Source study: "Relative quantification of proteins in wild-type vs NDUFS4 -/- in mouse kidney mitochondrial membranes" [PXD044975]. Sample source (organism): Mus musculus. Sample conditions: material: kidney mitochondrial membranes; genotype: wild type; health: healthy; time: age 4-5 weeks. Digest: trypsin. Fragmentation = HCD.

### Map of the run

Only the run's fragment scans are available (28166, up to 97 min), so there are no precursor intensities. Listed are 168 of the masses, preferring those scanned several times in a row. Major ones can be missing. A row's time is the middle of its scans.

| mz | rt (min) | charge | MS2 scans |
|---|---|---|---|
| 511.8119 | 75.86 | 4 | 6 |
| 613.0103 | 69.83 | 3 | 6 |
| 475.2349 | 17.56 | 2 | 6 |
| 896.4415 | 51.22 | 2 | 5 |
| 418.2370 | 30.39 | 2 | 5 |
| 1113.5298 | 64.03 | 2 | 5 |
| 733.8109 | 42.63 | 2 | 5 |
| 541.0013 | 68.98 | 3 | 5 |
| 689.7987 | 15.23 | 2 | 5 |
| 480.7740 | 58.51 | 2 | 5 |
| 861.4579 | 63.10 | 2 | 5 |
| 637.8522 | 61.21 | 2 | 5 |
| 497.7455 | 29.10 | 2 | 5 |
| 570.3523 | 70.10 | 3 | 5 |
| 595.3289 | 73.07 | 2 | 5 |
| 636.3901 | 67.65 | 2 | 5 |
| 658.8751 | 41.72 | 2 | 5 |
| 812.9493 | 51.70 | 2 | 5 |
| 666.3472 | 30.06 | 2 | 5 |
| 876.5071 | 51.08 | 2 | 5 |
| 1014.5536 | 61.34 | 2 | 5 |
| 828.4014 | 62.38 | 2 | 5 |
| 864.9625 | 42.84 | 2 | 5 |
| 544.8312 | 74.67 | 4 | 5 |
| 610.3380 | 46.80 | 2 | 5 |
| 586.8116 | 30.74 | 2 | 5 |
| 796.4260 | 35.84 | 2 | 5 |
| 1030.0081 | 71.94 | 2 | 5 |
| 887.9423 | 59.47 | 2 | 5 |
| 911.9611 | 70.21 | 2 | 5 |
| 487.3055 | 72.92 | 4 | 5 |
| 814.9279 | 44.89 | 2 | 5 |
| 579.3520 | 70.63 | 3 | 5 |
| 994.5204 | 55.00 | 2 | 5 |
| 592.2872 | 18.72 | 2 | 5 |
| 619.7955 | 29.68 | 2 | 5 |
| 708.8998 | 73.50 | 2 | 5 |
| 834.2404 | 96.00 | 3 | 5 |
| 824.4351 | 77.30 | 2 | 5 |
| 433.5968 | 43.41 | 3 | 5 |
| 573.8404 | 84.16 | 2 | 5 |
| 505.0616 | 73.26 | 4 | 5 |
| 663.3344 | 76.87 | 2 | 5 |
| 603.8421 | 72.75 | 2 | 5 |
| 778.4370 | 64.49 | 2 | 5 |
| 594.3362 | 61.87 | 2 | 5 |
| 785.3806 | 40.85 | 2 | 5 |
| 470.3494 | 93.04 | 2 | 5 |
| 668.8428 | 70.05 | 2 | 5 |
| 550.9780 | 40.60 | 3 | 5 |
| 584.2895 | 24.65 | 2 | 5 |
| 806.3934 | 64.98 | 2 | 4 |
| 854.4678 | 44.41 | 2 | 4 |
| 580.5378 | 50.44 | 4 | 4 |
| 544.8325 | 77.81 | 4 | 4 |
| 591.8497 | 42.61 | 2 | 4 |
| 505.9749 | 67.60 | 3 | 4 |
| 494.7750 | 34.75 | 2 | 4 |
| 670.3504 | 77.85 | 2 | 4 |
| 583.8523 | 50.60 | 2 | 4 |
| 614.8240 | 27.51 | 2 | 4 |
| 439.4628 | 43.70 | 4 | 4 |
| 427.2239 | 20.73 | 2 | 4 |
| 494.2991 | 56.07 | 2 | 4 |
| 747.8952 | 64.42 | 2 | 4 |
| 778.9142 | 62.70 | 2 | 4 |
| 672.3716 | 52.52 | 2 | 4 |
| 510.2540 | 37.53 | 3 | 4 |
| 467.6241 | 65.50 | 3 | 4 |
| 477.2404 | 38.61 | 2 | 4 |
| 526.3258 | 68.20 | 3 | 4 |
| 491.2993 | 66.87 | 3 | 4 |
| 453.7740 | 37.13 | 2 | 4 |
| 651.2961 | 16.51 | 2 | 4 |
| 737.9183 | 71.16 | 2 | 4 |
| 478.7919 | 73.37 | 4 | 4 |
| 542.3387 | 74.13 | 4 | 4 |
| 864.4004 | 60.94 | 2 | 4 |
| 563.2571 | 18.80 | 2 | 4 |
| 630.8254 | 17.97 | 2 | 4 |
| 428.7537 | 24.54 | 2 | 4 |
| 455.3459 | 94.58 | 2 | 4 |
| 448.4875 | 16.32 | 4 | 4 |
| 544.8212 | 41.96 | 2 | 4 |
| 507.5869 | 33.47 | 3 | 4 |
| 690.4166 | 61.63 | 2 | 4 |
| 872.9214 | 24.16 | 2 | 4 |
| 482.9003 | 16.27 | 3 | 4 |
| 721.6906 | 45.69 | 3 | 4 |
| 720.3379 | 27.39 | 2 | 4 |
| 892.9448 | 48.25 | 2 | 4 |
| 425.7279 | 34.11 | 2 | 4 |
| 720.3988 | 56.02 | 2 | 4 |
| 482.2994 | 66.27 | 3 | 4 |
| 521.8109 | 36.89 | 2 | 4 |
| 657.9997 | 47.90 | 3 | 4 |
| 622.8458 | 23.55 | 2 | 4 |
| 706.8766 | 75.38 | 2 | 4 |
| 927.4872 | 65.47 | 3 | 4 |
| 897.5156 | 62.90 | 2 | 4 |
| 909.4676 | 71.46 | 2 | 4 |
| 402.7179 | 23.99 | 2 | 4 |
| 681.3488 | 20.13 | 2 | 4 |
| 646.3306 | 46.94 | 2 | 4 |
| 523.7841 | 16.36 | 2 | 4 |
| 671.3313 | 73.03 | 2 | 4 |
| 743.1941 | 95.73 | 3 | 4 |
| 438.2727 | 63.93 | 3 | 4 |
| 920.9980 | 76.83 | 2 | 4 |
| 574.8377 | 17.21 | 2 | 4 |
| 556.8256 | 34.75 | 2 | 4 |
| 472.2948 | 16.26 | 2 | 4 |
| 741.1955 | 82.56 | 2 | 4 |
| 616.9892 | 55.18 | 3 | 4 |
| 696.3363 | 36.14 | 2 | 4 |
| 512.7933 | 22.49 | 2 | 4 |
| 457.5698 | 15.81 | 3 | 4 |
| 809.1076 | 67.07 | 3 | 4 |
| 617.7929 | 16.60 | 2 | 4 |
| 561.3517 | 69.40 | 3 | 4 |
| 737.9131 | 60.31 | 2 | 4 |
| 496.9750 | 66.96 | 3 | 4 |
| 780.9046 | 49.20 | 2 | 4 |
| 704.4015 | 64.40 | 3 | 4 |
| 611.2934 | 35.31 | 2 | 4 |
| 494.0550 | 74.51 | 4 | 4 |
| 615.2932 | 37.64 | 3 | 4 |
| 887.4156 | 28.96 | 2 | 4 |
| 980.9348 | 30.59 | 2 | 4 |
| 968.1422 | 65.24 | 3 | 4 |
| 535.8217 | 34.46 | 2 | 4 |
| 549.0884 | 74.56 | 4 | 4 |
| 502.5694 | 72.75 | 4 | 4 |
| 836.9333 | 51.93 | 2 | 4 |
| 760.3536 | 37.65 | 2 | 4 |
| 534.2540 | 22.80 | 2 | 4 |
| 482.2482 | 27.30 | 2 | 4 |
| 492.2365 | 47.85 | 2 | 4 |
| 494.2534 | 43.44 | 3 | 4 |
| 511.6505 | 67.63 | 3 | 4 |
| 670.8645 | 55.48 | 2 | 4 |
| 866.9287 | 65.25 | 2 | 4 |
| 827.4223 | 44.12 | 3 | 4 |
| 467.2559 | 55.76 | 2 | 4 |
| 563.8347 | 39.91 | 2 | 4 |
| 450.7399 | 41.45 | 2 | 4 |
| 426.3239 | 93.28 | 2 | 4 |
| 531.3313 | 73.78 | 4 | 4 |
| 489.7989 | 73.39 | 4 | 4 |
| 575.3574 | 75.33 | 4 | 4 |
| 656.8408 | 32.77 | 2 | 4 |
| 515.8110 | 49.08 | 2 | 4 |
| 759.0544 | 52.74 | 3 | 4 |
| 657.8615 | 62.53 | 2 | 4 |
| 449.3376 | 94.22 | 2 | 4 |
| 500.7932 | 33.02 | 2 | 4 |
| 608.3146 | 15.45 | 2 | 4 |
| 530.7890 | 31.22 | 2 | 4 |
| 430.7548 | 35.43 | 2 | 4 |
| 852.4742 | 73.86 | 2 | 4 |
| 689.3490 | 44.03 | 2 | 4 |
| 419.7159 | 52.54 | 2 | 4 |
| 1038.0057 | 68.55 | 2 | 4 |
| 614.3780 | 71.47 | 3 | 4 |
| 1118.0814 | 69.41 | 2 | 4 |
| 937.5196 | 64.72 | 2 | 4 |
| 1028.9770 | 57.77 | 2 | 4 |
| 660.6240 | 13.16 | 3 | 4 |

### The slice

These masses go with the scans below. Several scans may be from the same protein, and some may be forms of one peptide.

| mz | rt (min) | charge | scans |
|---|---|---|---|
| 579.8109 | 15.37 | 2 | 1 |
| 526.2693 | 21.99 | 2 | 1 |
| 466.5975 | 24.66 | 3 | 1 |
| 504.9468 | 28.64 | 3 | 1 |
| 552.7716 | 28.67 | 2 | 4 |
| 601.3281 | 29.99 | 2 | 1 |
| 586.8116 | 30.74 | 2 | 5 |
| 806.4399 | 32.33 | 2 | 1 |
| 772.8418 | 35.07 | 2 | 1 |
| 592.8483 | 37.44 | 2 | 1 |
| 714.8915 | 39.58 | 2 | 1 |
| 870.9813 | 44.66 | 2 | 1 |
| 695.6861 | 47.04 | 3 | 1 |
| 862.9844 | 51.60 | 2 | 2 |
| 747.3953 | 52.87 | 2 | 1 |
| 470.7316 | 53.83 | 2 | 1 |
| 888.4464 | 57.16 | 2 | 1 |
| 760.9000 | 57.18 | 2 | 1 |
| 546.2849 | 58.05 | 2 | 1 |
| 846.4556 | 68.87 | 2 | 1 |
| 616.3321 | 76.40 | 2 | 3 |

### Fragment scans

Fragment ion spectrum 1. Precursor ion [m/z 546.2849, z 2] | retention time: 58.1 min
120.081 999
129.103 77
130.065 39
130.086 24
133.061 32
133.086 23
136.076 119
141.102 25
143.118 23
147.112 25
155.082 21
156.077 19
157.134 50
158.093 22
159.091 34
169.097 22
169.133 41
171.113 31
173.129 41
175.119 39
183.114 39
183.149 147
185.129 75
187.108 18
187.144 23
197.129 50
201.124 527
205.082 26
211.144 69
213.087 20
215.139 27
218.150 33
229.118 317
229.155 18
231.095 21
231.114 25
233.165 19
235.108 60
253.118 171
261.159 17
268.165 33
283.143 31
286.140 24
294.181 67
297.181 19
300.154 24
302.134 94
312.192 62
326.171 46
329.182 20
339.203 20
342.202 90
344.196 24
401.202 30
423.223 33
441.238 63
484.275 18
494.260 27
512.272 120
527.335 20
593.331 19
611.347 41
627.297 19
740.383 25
Identified fragments: 253.118 y2 +FS, 423.223 y4 +AV, 229.118 b2 +DL, 326.171 b3 +P, 740.383 b7, 235.108 y2-H2O, 201.124 a2, 143.118 internal AV-CO, 171.113 internal AV, 183.149 internal LP-CO, 187.144 internal IT-CO, 197.129 internal IT-H2O, 211.144 internal LP, 213.087 internal TE-H2O, 215.139 internal IT, 231.095 internal TE, 294.181 internal PIT-H2O, 300.154 internal EAV, 302.134 internal TEA, 312.192 internal PIT, 401.202 internal TEAV, 512.272 internal PITEA, 120.081 immonium F
Leading candidate: DLPITEAVFS [98%]
Source protein: Leucine-rich PPR motif-containing protein, mitochondrial (Lrpprc, Q6PB66)

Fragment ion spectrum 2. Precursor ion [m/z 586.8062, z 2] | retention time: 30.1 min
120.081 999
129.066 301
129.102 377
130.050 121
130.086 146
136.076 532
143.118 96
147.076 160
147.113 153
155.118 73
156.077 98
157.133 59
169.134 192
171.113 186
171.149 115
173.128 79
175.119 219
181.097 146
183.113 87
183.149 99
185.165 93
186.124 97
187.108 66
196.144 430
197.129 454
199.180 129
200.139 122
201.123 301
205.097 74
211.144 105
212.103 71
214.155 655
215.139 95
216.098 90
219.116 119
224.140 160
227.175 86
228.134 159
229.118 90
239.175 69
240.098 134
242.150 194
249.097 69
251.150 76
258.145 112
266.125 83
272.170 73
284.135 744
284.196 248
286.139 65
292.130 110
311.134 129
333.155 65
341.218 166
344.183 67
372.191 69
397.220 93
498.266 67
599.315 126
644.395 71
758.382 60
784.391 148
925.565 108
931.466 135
Identified fragments: 147.076 y1 +Q, 284.135 y2 +H, 397.220 y3 +I, 498.266 y4 +T, 599.315 y5 +T, 784.391 y7 +GQ, 931.466 y8 +F, 242.150 b2 +QI, 129.066 y1-H2O, 130.050 y1-NH3, 266.125 y2-H2O, 224.140 b2-H2O, 372.191 b3-NH3, 758.382 b7-H2O, 214.155 a2, 333.155 internal FGQ, 120.081 immonium F
Leading candidate: QIFGQTTIHQ [99%]
Source protein: Electrogenic aspartate/glutamate antiporter SLC25A13, mitochondrial (Slc25a13, Q9QXX4)

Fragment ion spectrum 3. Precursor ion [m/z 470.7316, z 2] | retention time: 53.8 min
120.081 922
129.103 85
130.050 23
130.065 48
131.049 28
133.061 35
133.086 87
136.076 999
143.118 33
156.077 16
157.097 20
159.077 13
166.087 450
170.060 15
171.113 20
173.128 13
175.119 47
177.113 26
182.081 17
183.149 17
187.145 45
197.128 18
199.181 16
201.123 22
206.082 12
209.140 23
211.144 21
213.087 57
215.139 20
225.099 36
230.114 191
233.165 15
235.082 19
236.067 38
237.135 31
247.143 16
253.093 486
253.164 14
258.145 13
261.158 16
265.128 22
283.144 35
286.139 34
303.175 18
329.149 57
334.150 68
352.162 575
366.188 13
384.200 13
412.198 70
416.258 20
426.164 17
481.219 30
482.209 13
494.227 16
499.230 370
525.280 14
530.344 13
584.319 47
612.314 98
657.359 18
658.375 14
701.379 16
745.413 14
Identified fragments: 166.087 y1 +F, 329.149 y2 +Y, 253.093 b2 +DH, 352.162 b3 +V, 499.230 b4 +F, 612.314 b5 +I, 235.082 b2-H2O, 334.150 b3-H2O, 481.219 b4-H2O, 225.099 a2, 584.319 a5, 209.140 internal HV-CO, 233.165 internal FI-CO, 237.135 internal HV, 247.143 internal VF, 261.158 internal FI, 120.081 immonium F, 136.076 immonium Y
Leading candidate: DHVFIYF [95%]
Source protein: Legumain (Lgmn, O89017)

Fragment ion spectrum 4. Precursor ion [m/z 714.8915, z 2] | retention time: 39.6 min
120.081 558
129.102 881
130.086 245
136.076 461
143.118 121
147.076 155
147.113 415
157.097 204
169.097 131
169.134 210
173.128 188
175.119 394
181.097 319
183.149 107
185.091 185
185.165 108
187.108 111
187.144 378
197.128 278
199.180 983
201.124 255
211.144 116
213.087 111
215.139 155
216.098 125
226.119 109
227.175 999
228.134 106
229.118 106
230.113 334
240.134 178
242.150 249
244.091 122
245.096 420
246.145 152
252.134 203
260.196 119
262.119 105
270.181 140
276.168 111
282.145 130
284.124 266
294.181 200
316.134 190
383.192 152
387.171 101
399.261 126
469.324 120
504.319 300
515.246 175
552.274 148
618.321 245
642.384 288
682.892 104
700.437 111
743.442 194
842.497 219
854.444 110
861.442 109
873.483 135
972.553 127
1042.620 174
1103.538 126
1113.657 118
Identified fragments: 147.113 y1 +K, 260.196 y2 +I, 642.384 y6, 743.442 y7 +T, 842.497 y8 +V, 1042.620 y10 +SL, 1113.657 y11 +A, 245.096 b2 +M(ox)P, 316.134 b3 +A, 387.171 b4 +A, 129.102 y1-H2O, 130.086 y1-NH3, 181.097 b2-CH4SO, 252.134 b3-CH4SO, 682.892 precursor-CH4SO^2+
Leading candidate: M(ox)PAASLVTPADVIK [99%]
Source protein: Electrogenic aspartate/glutamate antiporter SLC25A13, mitochondrial (Slc25a13, Q9QXX4)

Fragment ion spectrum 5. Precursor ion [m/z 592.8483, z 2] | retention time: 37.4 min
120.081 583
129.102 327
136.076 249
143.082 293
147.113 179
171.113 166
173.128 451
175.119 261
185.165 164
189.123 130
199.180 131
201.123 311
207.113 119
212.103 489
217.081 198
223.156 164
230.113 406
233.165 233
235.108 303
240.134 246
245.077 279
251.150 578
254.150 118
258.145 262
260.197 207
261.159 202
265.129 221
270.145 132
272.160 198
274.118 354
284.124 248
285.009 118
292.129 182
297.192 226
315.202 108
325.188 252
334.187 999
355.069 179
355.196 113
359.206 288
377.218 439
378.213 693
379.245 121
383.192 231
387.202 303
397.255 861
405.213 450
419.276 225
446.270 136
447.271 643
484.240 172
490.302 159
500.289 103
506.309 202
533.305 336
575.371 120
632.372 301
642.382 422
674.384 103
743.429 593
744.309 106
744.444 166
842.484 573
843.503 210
Against scan 4, the neutral mass is about 244.09 Da lighter. Shared peaks include scan 4's y1, y2, y6 and y7. Moved by the same mass: scan 4's b4 to 143.082 (b2 here).
Identified fragments: 147.113 y1 +K, 260.197 y2 +I, 642.382 y6, 743.429 y7 +T, 143.082 b2 +AA, 230.113 b3 +S, 129.102 y1-H2O, 212.103 b3-H2O, 325.188 b4-H2O
Leading candidate: AASLVTPADVIK [99%]
Source protein: Electrogenic aspartate/glutamate antiporter SLC25A13, mitochondrial (Slc25a13, Q9QXX4) (or a close relative)

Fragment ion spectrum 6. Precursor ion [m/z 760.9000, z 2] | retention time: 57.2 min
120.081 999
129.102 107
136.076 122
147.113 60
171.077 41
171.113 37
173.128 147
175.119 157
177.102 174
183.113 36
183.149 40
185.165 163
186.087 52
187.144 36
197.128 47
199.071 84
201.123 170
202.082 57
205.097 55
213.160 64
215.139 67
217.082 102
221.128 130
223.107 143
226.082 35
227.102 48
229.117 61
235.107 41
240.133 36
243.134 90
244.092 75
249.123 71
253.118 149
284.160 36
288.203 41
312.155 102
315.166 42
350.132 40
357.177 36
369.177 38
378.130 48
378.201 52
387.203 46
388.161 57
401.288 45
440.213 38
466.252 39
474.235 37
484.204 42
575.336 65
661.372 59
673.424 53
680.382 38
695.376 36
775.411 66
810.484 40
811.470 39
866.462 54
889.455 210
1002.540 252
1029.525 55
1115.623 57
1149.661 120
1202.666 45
Identified fragments: 175.119 y1 +R, 288.203 y2 +I, 401.288 y3 +L, 661.372 y5 +ME, 775.411 y6 +N, 889.455 y7 +N, 1002.540 y8 +L, 1115.623 y9 +L, 1202.666 y10 +S, 205.097 b2 +GF, 388.161 b4-H2O, 177.102 a2, 315.166 internal NSL, 120.081 immonium F
Leading candidate: GFNSLLNNMELIR [99%]
Source protein: Electrogenic aspartate/glutamate antiporter SLC25A13, mitochondrial (Slc25a13, Q9QXX4)

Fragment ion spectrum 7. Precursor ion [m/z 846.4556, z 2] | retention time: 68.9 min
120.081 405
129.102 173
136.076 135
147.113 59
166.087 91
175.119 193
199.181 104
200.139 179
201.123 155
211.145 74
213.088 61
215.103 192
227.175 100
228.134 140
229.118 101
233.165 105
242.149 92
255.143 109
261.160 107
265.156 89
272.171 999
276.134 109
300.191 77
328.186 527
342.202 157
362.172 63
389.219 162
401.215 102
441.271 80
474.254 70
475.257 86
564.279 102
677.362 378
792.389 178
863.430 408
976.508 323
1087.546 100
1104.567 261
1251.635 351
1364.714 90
Identified fragments: 175.119 y1 +R, 272.171 y2 +P, 401.215 y3 +E, 564.279 y4 +Y, 677.362 y5 +L, 792.389 y6 +D, 863.430 y7 +A, 976.508 y8 +L, 1104.567 y9 +Q, 1251.635 y10 +F, 1364.714 y11 +L, 215.103 b2 +VD, 328.186 b3 +I, 441.271 b4 +L, 255.143 y2-NH3, 1087.546 y9-NH3, 300.191 a3, 199.181 internal IL-CO, 201.123 internal DI-CO, 227.175 internal IL, 229.118 internal DI, 233.165 internal LF-CO, 242.149 internal QL, 261.160 internal LF, 276.134 internal FQ, 342.202 internal DIL, 389.219 internal LFQ, 120.081 immonium F, 136.076 immonium Y
Leading candidate: VDILFQLADLYEPR [99%]
Source protein: Electrogenic aspartate/glutamate antiporter SLC25A13, mitochondrial (Slc25a13, Q9QXX4)

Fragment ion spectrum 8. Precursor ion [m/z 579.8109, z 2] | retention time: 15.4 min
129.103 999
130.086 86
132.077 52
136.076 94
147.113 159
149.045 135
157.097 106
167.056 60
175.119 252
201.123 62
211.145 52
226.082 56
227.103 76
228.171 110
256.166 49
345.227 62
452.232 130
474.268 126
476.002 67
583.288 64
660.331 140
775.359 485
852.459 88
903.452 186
Identified fragments: 175.119 y1 +R, 345.227 y3 +AV, 474.268 y4 +E, 660.331 y6 +AD, 775.359 y7 +D, 903.452 y8 +K, 452.232 y8^2+, 157.097 b2 +GV, 256.166 b3 +V, 129.103 a2, 228.171 a3
Leading candidate: GVVKDADEAVR [99%]
Source protein: Propionyl-CoA carboxylase alpha chain, mitochondrial (Pcca, Q91ZA3)

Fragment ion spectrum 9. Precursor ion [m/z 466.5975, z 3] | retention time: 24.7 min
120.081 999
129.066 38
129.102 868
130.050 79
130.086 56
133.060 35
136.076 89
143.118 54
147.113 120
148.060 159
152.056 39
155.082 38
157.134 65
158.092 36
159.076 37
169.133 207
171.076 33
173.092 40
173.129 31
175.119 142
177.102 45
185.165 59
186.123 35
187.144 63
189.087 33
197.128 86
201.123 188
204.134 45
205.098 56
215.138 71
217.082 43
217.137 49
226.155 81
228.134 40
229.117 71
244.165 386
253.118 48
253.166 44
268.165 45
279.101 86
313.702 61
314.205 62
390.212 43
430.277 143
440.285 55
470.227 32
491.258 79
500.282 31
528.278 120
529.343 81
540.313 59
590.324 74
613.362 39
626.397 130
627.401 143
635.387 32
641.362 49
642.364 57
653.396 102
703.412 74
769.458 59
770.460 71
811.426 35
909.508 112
Identified fragments: 147.113 y1 +K, 244.165 y2 +P, 440.285 y4 +PV, 909.508 y9, 205.098 b2 +FG, 528.278 b11^2+, 129.102 y1-H2O, 130.086 y1-NH3, 226.155 y2-H2O, 177.102 a2, 470.227 internal PVGSE, 120.081 immonium F
Leading candidate: FGGVKPVGSEPVPK [80%]
Source protein: Electrogenic aspartate/glutamate antiporter SLC25A13, mitochondrial (Slc25a13, Q9QXX4), if the peptide is right

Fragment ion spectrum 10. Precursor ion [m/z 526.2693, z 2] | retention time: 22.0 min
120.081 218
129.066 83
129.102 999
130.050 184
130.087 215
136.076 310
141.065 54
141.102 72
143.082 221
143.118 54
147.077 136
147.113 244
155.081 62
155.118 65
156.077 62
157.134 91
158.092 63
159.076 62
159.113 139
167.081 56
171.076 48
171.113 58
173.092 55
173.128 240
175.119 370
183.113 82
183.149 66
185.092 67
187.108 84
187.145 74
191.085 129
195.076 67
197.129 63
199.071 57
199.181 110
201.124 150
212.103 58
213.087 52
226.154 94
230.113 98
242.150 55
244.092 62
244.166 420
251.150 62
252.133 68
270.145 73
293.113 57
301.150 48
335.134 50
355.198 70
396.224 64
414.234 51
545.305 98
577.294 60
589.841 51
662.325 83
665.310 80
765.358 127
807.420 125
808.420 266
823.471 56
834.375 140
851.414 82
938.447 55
Identified fragments: 147.113 y1 +K, 244.166 y2 +P, 665.310 y5 +EYE, 851.414 y7 +SV, 938.447 y8 +S, 201.124 b2 +LS, 129.102 y1-H2O, 130.087 y1-NH3, 226.154 y2-H2O, 355.198 y3-H2O, 183.113 b2-H2O, 270.145 b3-H2O, 173.128 a2, 136.076 immonium Y
Leading candidate: LSSVEYEPK [99%]
Source protein: Propionyl-CoA carboxylase alpha chain, mitochondrial (Pcca, Q91ZA3)

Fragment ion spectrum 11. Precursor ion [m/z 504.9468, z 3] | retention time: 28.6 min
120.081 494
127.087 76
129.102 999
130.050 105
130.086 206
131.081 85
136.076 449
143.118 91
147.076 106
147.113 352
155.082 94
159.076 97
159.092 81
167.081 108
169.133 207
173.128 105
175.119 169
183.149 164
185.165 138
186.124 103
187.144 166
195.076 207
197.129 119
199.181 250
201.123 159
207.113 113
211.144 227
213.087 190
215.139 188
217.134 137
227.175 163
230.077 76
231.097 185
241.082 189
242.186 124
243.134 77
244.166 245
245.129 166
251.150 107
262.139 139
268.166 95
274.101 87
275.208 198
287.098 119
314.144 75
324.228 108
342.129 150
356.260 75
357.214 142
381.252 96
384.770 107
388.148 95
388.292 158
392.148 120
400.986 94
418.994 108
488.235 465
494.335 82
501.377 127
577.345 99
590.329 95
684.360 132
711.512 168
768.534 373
Identified fragments: 147.113 y1 +K, 275.208 y2 +K, 388.292 y3 +I, 501.377 y4 +I, 711.512 y6 +PL, 356.260 y6^2+, 768.534 y7 +G, 384.770 y7^2+, 577.345 y11^2+, 129.102 y1-H2O, 130.086 y1-NH3, 241.082 b2-H2O, 342.129 b3-H2O, 231.097 a2, 268.166 internal GPL, 274.101 internal TGD, 287.098 internal GDN, 324.228 internal PLI, 381.252 internal GPLI, 388.148 internal TGDN
Leading candidate: EETGDNVGPLIIKK [99%]
Source protein: CDGSH iron-sulfur domain-containing protein 1 (Cisd1, Q91WS0)

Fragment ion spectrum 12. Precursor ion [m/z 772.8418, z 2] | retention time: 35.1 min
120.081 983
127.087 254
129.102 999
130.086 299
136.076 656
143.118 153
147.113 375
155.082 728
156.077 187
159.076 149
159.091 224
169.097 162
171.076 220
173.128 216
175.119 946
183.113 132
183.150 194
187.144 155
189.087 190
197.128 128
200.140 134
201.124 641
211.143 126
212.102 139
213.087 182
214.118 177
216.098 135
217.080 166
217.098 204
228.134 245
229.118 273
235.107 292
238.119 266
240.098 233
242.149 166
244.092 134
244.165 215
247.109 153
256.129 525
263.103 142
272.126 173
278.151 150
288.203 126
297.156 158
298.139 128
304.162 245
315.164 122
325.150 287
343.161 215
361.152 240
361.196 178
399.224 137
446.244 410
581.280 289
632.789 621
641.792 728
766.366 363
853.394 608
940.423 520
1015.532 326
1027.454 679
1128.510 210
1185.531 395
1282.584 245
Identified fragments: 175.119 y1 +R, 361.196 y2 +W, 581.280 y4 +GY, 766.366 y6 +GQ, 853.394 y7 +S, 940.423 y8 +S, 1027.454 y9 +S, 1128.510 y10 +T, 1185.531 y11 +G, 1282.584 y12 +P, 641.792 y12^2+, 263.103 b2 +FD, 632.789 y12-H2O^2+, 235.107 a2, 127.087 internal PG-CO, 155.082 internal PG, 159.076 internal GT, 171.076 internal TS-H2O, 189.087 internal TS, 213.087 internal DP, 238.119 internal PGT-H2O, 256.129 internal PGT, 343.161 internal PGTS, 120.081 immonium F, 136.076 immonium Y, 159.091 immonium W
Leading candidate: FDPGTSSSGQGYWR [99%]
Source protein: DnaJ homolog subfamily A member 3, mitochondrial (Dnaja3, Q99M87)

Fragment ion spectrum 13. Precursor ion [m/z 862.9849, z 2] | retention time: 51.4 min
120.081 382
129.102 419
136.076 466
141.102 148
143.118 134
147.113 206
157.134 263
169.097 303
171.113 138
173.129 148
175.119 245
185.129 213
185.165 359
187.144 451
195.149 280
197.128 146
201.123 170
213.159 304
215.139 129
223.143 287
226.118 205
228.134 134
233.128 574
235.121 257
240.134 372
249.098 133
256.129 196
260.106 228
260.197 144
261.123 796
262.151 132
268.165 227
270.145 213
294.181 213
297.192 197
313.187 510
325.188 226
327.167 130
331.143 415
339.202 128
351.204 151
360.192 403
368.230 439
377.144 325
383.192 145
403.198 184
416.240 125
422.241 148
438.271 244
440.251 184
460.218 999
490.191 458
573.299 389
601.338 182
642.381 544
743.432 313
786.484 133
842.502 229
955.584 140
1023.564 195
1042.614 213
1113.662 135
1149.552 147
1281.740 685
Against scan 5, the neutral mass is about 540.27 Da heavier. Recurring here: that scan's y1, y2, y6 and y7.
Identified fragments: 147.113 y1 +K, 260.197 y2 +I, 642.381 y6, 743.432 y7 +T, 842.502 y8 +V, 955.584 y9 +L, 1042.614 y10 +S, 1113.662 y11 +A, 1281.740 y13 +PA, 185.129 b2 +AI, 313.187 b4 +AG, 129.102 y1-H2O, 157.134 a2, 240.134 internal PAA, 260.106 internal AGM, 270.145 internal TPA, 327.167 internal PAAS, 383.192 internal PADV, 440.251 internal PAASL
Leading candidate: AIAGMPAASLVTPADVIK [99%]
Source protein: Electrogenic aspartate/glutamate antiporter SLC25A13, mitochondrial (Slc25a13, Q9QXX4)

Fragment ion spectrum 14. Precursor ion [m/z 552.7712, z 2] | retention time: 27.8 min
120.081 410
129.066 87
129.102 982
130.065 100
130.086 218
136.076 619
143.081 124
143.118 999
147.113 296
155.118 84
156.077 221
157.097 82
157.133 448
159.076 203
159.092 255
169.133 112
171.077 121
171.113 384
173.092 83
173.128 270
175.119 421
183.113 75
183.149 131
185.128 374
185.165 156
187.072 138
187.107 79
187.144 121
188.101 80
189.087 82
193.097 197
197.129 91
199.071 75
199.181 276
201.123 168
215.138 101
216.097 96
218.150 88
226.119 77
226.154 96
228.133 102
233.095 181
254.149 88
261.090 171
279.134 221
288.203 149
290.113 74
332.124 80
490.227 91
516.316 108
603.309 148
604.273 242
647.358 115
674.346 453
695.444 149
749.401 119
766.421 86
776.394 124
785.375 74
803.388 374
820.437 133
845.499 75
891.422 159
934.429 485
Identified fragments: 490.227 y4, 603.309 y5 +L, 674.346 y6 +A, 803.388 y7 +E, 934.429 y8 +M, 171.113 b2 +AV, 187.072 y2-H2O, 785.375 y7-H2O, 143.118 a2, 332.124 internal MEA
Leading candidate: AVMEALREEG [99%]
Source protein: Leucine-rich PPR motif-containing protein, mitochondrial (Lrpprc, Q6PB66)

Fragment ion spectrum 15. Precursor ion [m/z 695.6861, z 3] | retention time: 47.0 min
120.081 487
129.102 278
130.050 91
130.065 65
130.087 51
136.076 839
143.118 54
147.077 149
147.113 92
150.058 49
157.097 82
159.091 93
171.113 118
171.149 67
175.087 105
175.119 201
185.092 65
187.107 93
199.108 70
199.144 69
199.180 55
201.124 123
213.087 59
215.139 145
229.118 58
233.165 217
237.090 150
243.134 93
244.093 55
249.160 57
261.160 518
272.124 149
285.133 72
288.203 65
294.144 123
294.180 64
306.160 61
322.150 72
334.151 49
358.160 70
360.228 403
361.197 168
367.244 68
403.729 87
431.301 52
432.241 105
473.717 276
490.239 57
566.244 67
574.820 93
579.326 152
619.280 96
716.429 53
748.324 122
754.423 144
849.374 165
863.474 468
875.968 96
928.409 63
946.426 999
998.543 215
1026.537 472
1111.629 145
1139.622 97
Identified fragments: 175.119 y1 +R, 361.197 y2 +W, 490.239 y3 +E, 619.280 y4 +E, 748.324 y5 +E, 849.374 y6 +T, 946.426 y7 +P, 473.717 y7^2+, 367.244 b3 +RPI, 579.326 b5 +PD, 403.729 b8^2+ +IGG, 863.474 b9 +G, 432.241 b9^2+, 1026.537 b10 +Y, 1139.622 b11 +I, 928.409 y7-H2O, 998.543 a10, 1111.629 a11, 143.118 internal IG-CO, 171.113 internal IG, 185.092 internal PD-CO, 199.108 internal PT, 201.124 internal DI-CO, 213.087 internal PD, 229.118 internal DI, 136.076 immonium Y, 159.091 immonium W
Leading candidate: RPIPDIGGGYIPTEEEWR [99%]
Source protein: OCIA domain-containing protein 1 (Ociad1, Q9CRD0)

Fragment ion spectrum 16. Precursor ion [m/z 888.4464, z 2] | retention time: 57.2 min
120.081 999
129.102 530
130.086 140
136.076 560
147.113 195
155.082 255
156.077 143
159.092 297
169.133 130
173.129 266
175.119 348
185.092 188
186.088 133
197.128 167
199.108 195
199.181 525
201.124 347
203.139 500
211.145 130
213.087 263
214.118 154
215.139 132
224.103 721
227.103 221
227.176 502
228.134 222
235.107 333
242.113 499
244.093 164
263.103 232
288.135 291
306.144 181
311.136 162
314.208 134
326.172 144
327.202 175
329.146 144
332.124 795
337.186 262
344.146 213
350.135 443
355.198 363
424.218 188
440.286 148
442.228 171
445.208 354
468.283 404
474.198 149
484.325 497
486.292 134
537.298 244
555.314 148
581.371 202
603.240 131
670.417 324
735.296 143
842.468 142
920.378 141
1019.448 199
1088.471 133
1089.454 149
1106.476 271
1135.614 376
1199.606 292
Identified fragments: 203.139 y2 +LA, 670.417 y7, 306.144 b3 +ASF, 735.296 b7, 920.378 b9 +GQ, 1019.448 b10 +V, 1106.476 b11 +S, 288.135 b3-H2O, 474.198 b5-NH3, 603.240 b6-NH3, 1088.471 b11-H2O, 1089.454 b11-NH3, 224.103 internal SPG-H2O, 242.113 internal SPG, 314.208 internal SLL, 329.146 internal SPGS, 355.198 internal PGSL, 468.283 internal PGSLL, 581.371 internal PGSLLL, 120.081 immonium F
Leading candidate: ASFANEDGQVSPGSLLLA [90%]
Source protein: Electrogenic aspartate/glutamate antiporter SLC25A13, mitochondrial (Slc25a13, Q9QXX4)

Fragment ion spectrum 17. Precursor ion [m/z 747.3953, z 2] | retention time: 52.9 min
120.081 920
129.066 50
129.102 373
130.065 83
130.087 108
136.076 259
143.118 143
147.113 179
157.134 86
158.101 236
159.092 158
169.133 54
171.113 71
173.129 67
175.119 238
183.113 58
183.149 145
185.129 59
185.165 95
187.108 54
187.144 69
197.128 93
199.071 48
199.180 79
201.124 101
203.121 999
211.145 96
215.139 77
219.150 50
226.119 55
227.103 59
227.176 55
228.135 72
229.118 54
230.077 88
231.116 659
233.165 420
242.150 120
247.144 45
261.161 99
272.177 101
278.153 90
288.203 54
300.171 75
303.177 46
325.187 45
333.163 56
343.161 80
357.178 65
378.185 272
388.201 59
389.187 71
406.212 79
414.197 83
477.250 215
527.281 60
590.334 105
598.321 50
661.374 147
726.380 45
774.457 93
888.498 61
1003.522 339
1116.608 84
Identified fragments: 147.113 y1 +K, 278.153 y2 +M, 406.212 y3 +Q, 477.250 y4 +A, 590.334 y5 +L, 661.374 y6 +A, 774.457 y7 +I, 888.498 y8 +N, 1003.522 y9 +N(deam), 1116.608 y10 +I, 231.116 b2 +MV, 378.185 b3 +F, 129.102 y1-H2O, 130.087 y1-NH3, 388.201 y3-H2O, 389.187 y3-NH3, 203.121 a2, 157.134 internal IA-CO, 185.129 internal IA, 201.124 internal IN(deam)-CO, 219.150 internal VF-CO, 228.135 internal NI, 229.118 internal IN(deam), 230.077 internal N(deam)N, 233.165 internal FI-CO, 247.144 internal VF, 261.161 internal FI, 343.161 internal IN(deam)N, 414.197 internal N(deam)NIA, 120.081 immonium F
Leading candidate: MVFIN(deam)NIALAQMK [95%]
Source protein: Leucine-rich PPR motif-containing protein, mitochondrial (Lrpprc, Q6PB66)

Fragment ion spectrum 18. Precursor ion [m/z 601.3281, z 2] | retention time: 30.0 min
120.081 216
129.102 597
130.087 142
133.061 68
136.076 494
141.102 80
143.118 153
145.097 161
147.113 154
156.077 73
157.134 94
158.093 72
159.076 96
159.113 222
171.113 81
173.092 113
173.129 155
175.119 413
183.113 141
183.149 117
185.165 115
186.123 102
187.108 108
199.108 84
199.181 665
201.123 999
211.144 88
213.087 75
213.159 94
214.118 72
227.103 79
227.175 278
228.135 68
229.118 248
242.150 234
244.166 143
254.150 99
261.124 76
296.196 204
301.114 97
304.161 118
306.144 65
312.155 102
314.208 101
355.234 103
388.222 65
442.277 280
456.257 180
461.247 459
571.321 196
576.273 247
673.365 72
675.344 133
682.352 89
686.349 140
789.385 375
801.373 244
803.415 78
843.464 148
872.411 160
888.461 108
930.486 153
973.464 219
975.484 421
Identified fragments: 175.119 y1 +R, 461.247 y4 +GTQ, 576.273 y5 +D, 675.344 y6 +V, 789.385 y7 +N, 888.461 y8 +V, 975.484 y9 +S, 227.175 b2 +LL, 314.208 b3 +S, 158.093 y1-NH3, 296.196 b3-H2O, 199.181 a2
Leading candidate: LLSVNVDGTQR [99%]
Source protein: Propionyl-CoA carboxylase alpha chain, mitochondrial (Pcca, Q91ZA3)

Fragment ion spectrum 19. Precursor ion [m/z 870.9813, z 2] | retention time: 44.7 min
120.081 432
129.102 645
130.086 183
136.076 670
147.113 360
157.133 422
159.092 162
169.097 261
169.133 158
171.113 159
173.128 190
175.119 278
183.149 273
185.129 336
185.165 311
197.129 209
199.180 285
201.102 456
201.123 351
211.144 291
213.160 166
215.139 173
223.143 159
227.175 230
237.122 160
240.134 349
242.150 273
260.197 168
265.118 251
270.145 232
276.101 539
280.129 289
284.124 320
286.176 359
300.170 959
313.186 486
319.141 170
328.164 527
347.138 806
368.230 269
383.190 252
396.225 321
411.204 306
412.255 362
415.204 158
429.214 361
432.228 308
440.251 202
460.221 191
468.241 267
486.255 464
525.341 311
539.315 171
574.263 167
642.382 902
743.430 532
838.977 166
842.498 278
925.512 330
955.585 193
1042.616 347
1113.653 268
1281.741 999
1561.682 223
Against scan 13, the neutral mass is about 15.99 Da heavier. Shared peaks include that scan's y2, y6, y7, y8, y9, y10, y11 and y13.
Identified fragments: 147.113 y1 +K, 260.197 y2 +I, 642.382 y6, 743.430 y7 +T, 842.498 y8 +V, 955.585 y9 +L, 1042.616 y10 +S, 1113.653 y11 +A, 1281.741 y13 +PA, 185.129 b2 +AI, 313.186 b4 +AG, 460.221 b5 +M(ox), 129.102 y1-H2O, 130.086 y1-NH3, 396.225 b5-CH4SO, 157.133 a2, 432.228 a5, 240.134 internal PAA, 242.150 internal IAG, 270.145 internal TPA, 276.101 internal AGM(ox), 284.124 internal PAD, 383.190 internal PADV, 440.251 internal PAASL
Leading candidate: AIAGM(ox)PAASLVTPADVIK [99%]
Source protein: Electrogenic aspartate/glutamate antiporter SLC25A13, mitochondrial (Slc25a13, Q9QXX4)

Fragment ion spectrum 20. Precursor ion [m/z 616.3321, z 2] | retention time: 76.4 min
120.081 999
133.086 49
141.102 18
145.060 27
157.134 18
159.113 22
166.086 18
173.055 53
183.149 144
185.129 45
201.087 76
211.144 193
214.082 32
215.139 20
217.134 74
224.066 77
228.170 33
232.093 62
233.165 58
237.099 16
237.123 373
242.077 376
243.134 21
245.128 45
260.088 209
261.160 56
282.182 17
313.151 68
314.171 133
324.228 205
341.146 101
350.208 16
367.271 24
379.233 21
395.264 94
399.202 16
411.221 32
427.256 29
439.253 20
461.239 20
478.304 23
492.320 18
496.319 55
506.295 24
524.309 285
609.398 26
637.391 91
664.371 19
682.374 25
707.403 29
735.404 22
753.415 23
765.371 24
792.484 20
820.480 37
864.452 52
Identified fragments: 237.123 y2 +FA, 350.208 y3 +I, 173.055 b2 +DG, 260.088 b3 +S, 682.374 b7, 753.415 b8 +A, 461.239 y4-H2O, 242.077 b3-H2O, 341.146 b4-H2O, 664.371 b7-H2O, 735.404 b8-H2O, 864.452 b9-H2O, 145.060 a2, 232.093 a3, 157.134 internal LA-CO, 183.149 internal PL-CO, 185.129 internal LA, 201.087 internal AE, 211.144 internal PL, 215.139 internal EI-CO, 233.165 internal IF-CO, 243.134 internal EI, 261.160 internal IF, 314.171 internal LAE, 324.228 internal PLL, 395.264 internal PLLA, 427.256 internal LLAE, 524.309 internal PLLAE, 637.391 internal PLLAEI, 120.081 immonium F
Leading candidate: DGSVPLLAEIFA [99%]
Source protein: Electrogenic aspartate/glutamate antiporter SLC25A13, mitochondrial (Slc25a13, Q9QXX4)

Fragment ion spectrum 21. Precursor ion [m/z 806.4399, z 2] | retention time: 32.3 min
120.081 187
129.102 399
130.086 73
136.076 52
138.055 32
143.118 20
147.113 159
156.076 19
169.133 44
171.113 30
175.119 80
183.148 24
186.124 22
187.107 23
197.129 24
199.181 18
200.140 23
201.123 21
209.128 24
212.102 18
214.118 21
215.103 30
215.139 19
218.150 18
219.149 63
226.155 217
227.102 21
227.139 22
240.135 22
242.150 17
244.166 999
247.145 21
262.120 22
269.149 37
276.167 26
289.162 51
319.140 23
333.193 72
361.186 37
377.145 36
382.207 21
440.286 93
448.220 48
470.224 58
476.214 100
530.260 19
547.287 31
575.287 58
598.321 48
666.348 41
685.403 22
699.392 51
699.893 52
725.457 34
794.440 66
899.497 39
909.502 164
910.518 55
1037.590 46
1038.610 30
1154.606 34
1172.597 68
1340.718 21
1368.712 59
Identified fragments: 147.113 y1 +K, 244.166 y2 +P, 440.286 y4 +PV, 909.502 y9, 1037.590 y10 +K, 699.392 y14^2+, 215.103 b2 +VD, 476.214 b5 +FGG, 575.287 b6 +V, 899.497 b9 +KPV, 1172.597 b12 +GSE, 1368.712 b14 +PV, 129.102 y1-H2O, 130.086 y1-NH3, 226.155 y2-H2O, 227.139 y2-NH3, 794.440 y8-H2O, 187.107 a2, 448.220 a5, 547.287 a6, 1340.718 a14, 169.133 internal PV-CO, 197.129 internal PV, 214.118 internal GGV, 227.102 internal EP, 262.120 internal FGG, 361.186 internal FGGV, 377.145 internal DFGG, 470.224 internal PVGSE, 120.081 immonium F, 699.893 y14^2+ isotope
Leading candidate: VDFGGVKPVGSEPVPK [99%]
Source protein: Electrogenic aspartate/glutamate antiporter SLC25A13, mitochondrial (Slc25a13, Q9QXX4)

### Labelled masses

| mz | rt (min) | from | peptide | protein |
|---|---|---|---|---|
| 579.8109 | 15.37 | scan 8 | GVVKDADEAVR | Pcca |
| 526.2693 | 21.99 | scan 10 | LSSVEYEPK | Pcca |
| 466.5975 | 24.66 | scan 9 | FGGVKPVGSEPVPK (uncertain) | Slc25a13, if the peptide is right |
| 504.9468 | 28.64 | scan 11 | EETGDNVGPLIIKK | Cisd1 |
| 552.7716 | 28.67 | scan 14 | AVMEALREEG | Lrpprc |
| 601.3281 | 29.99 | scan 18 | LLSVNVDGTQR | Pcca |
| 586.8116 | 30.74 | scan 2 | QIFGQTTIHQ | Slc25a13 |
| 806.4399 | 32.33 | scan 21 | VDFGGVKPVGSEPVPK | Slc25a13 |
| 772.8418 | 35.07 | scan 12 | FDPGTSSSGQGYWR | Dnaja3 |
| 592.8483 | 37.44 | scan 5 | AASLVTPADVIK | Slc25a13 (or a close relative) |
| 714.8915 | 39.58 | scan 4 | M(ox)PAASLVTPADVIK | Slc25a13 |
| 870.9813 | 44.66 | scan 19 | AIAGM(ox)PAASLVTPADVIK | Slc25a13 |
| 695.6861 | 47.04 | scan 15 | RPIPDIGGGYIPTEEEWR | Ociad1 |
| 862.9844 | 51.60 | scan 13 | AIAGMPAASLVTPADVIK | Slc25a13 |
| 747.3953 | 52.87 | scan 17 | MVFIN(deam)NIALAQMK | Lrpprc |
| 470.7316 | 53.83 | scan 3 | DHVFIYF | Lgmn |
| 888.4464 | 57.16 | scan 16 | ASFANEDGQVSPGSLLLA | Slc25a13 |
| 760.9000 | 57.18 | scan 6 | GFNSLLNNMELIR | Slc25a13 |
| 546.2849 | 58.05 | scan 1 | DLPITEAVFS | Lrpprc |
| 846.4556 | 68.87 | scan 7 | VDILFQLADLYEPR | Slc25a13 |
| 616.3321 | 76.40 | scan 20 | DGSVPLLAEIFA | Slc25a13 |

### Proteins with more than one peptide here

- Scans 1, 14 and 17: 3 peptides of Leucine-rich PPR motif-containing protein, mitochondrial (Lrpprc, Q6PB66). These scans cover residues 226-235, 424-433 and 1175-1187 of its 1392 residues.
- Scans 2, 4, 5, 6, 7, 13, 16, 19, 20 and 21: 9 peptides of Electrogenic aspartate/glutamate antiporter SLC25A13, mitochondrial (Slc25a13, Q9QXX4). These scans cover residues 114-123, 222-234, 269-282, 424-435, 510-527, 529-546 and 610-625 of its 676 residues. 1 of the peptides could also come from a close relative. Scan 9 may belong here too.
- Scans 8, 10 and 18: 3 peptides of Propionyl-CoA carboxylase alpha chain, mitochondrial (Pcca, Q91ZA3). These scans cover residues 47-55, 193-203 and 598-608 of its 724 residues.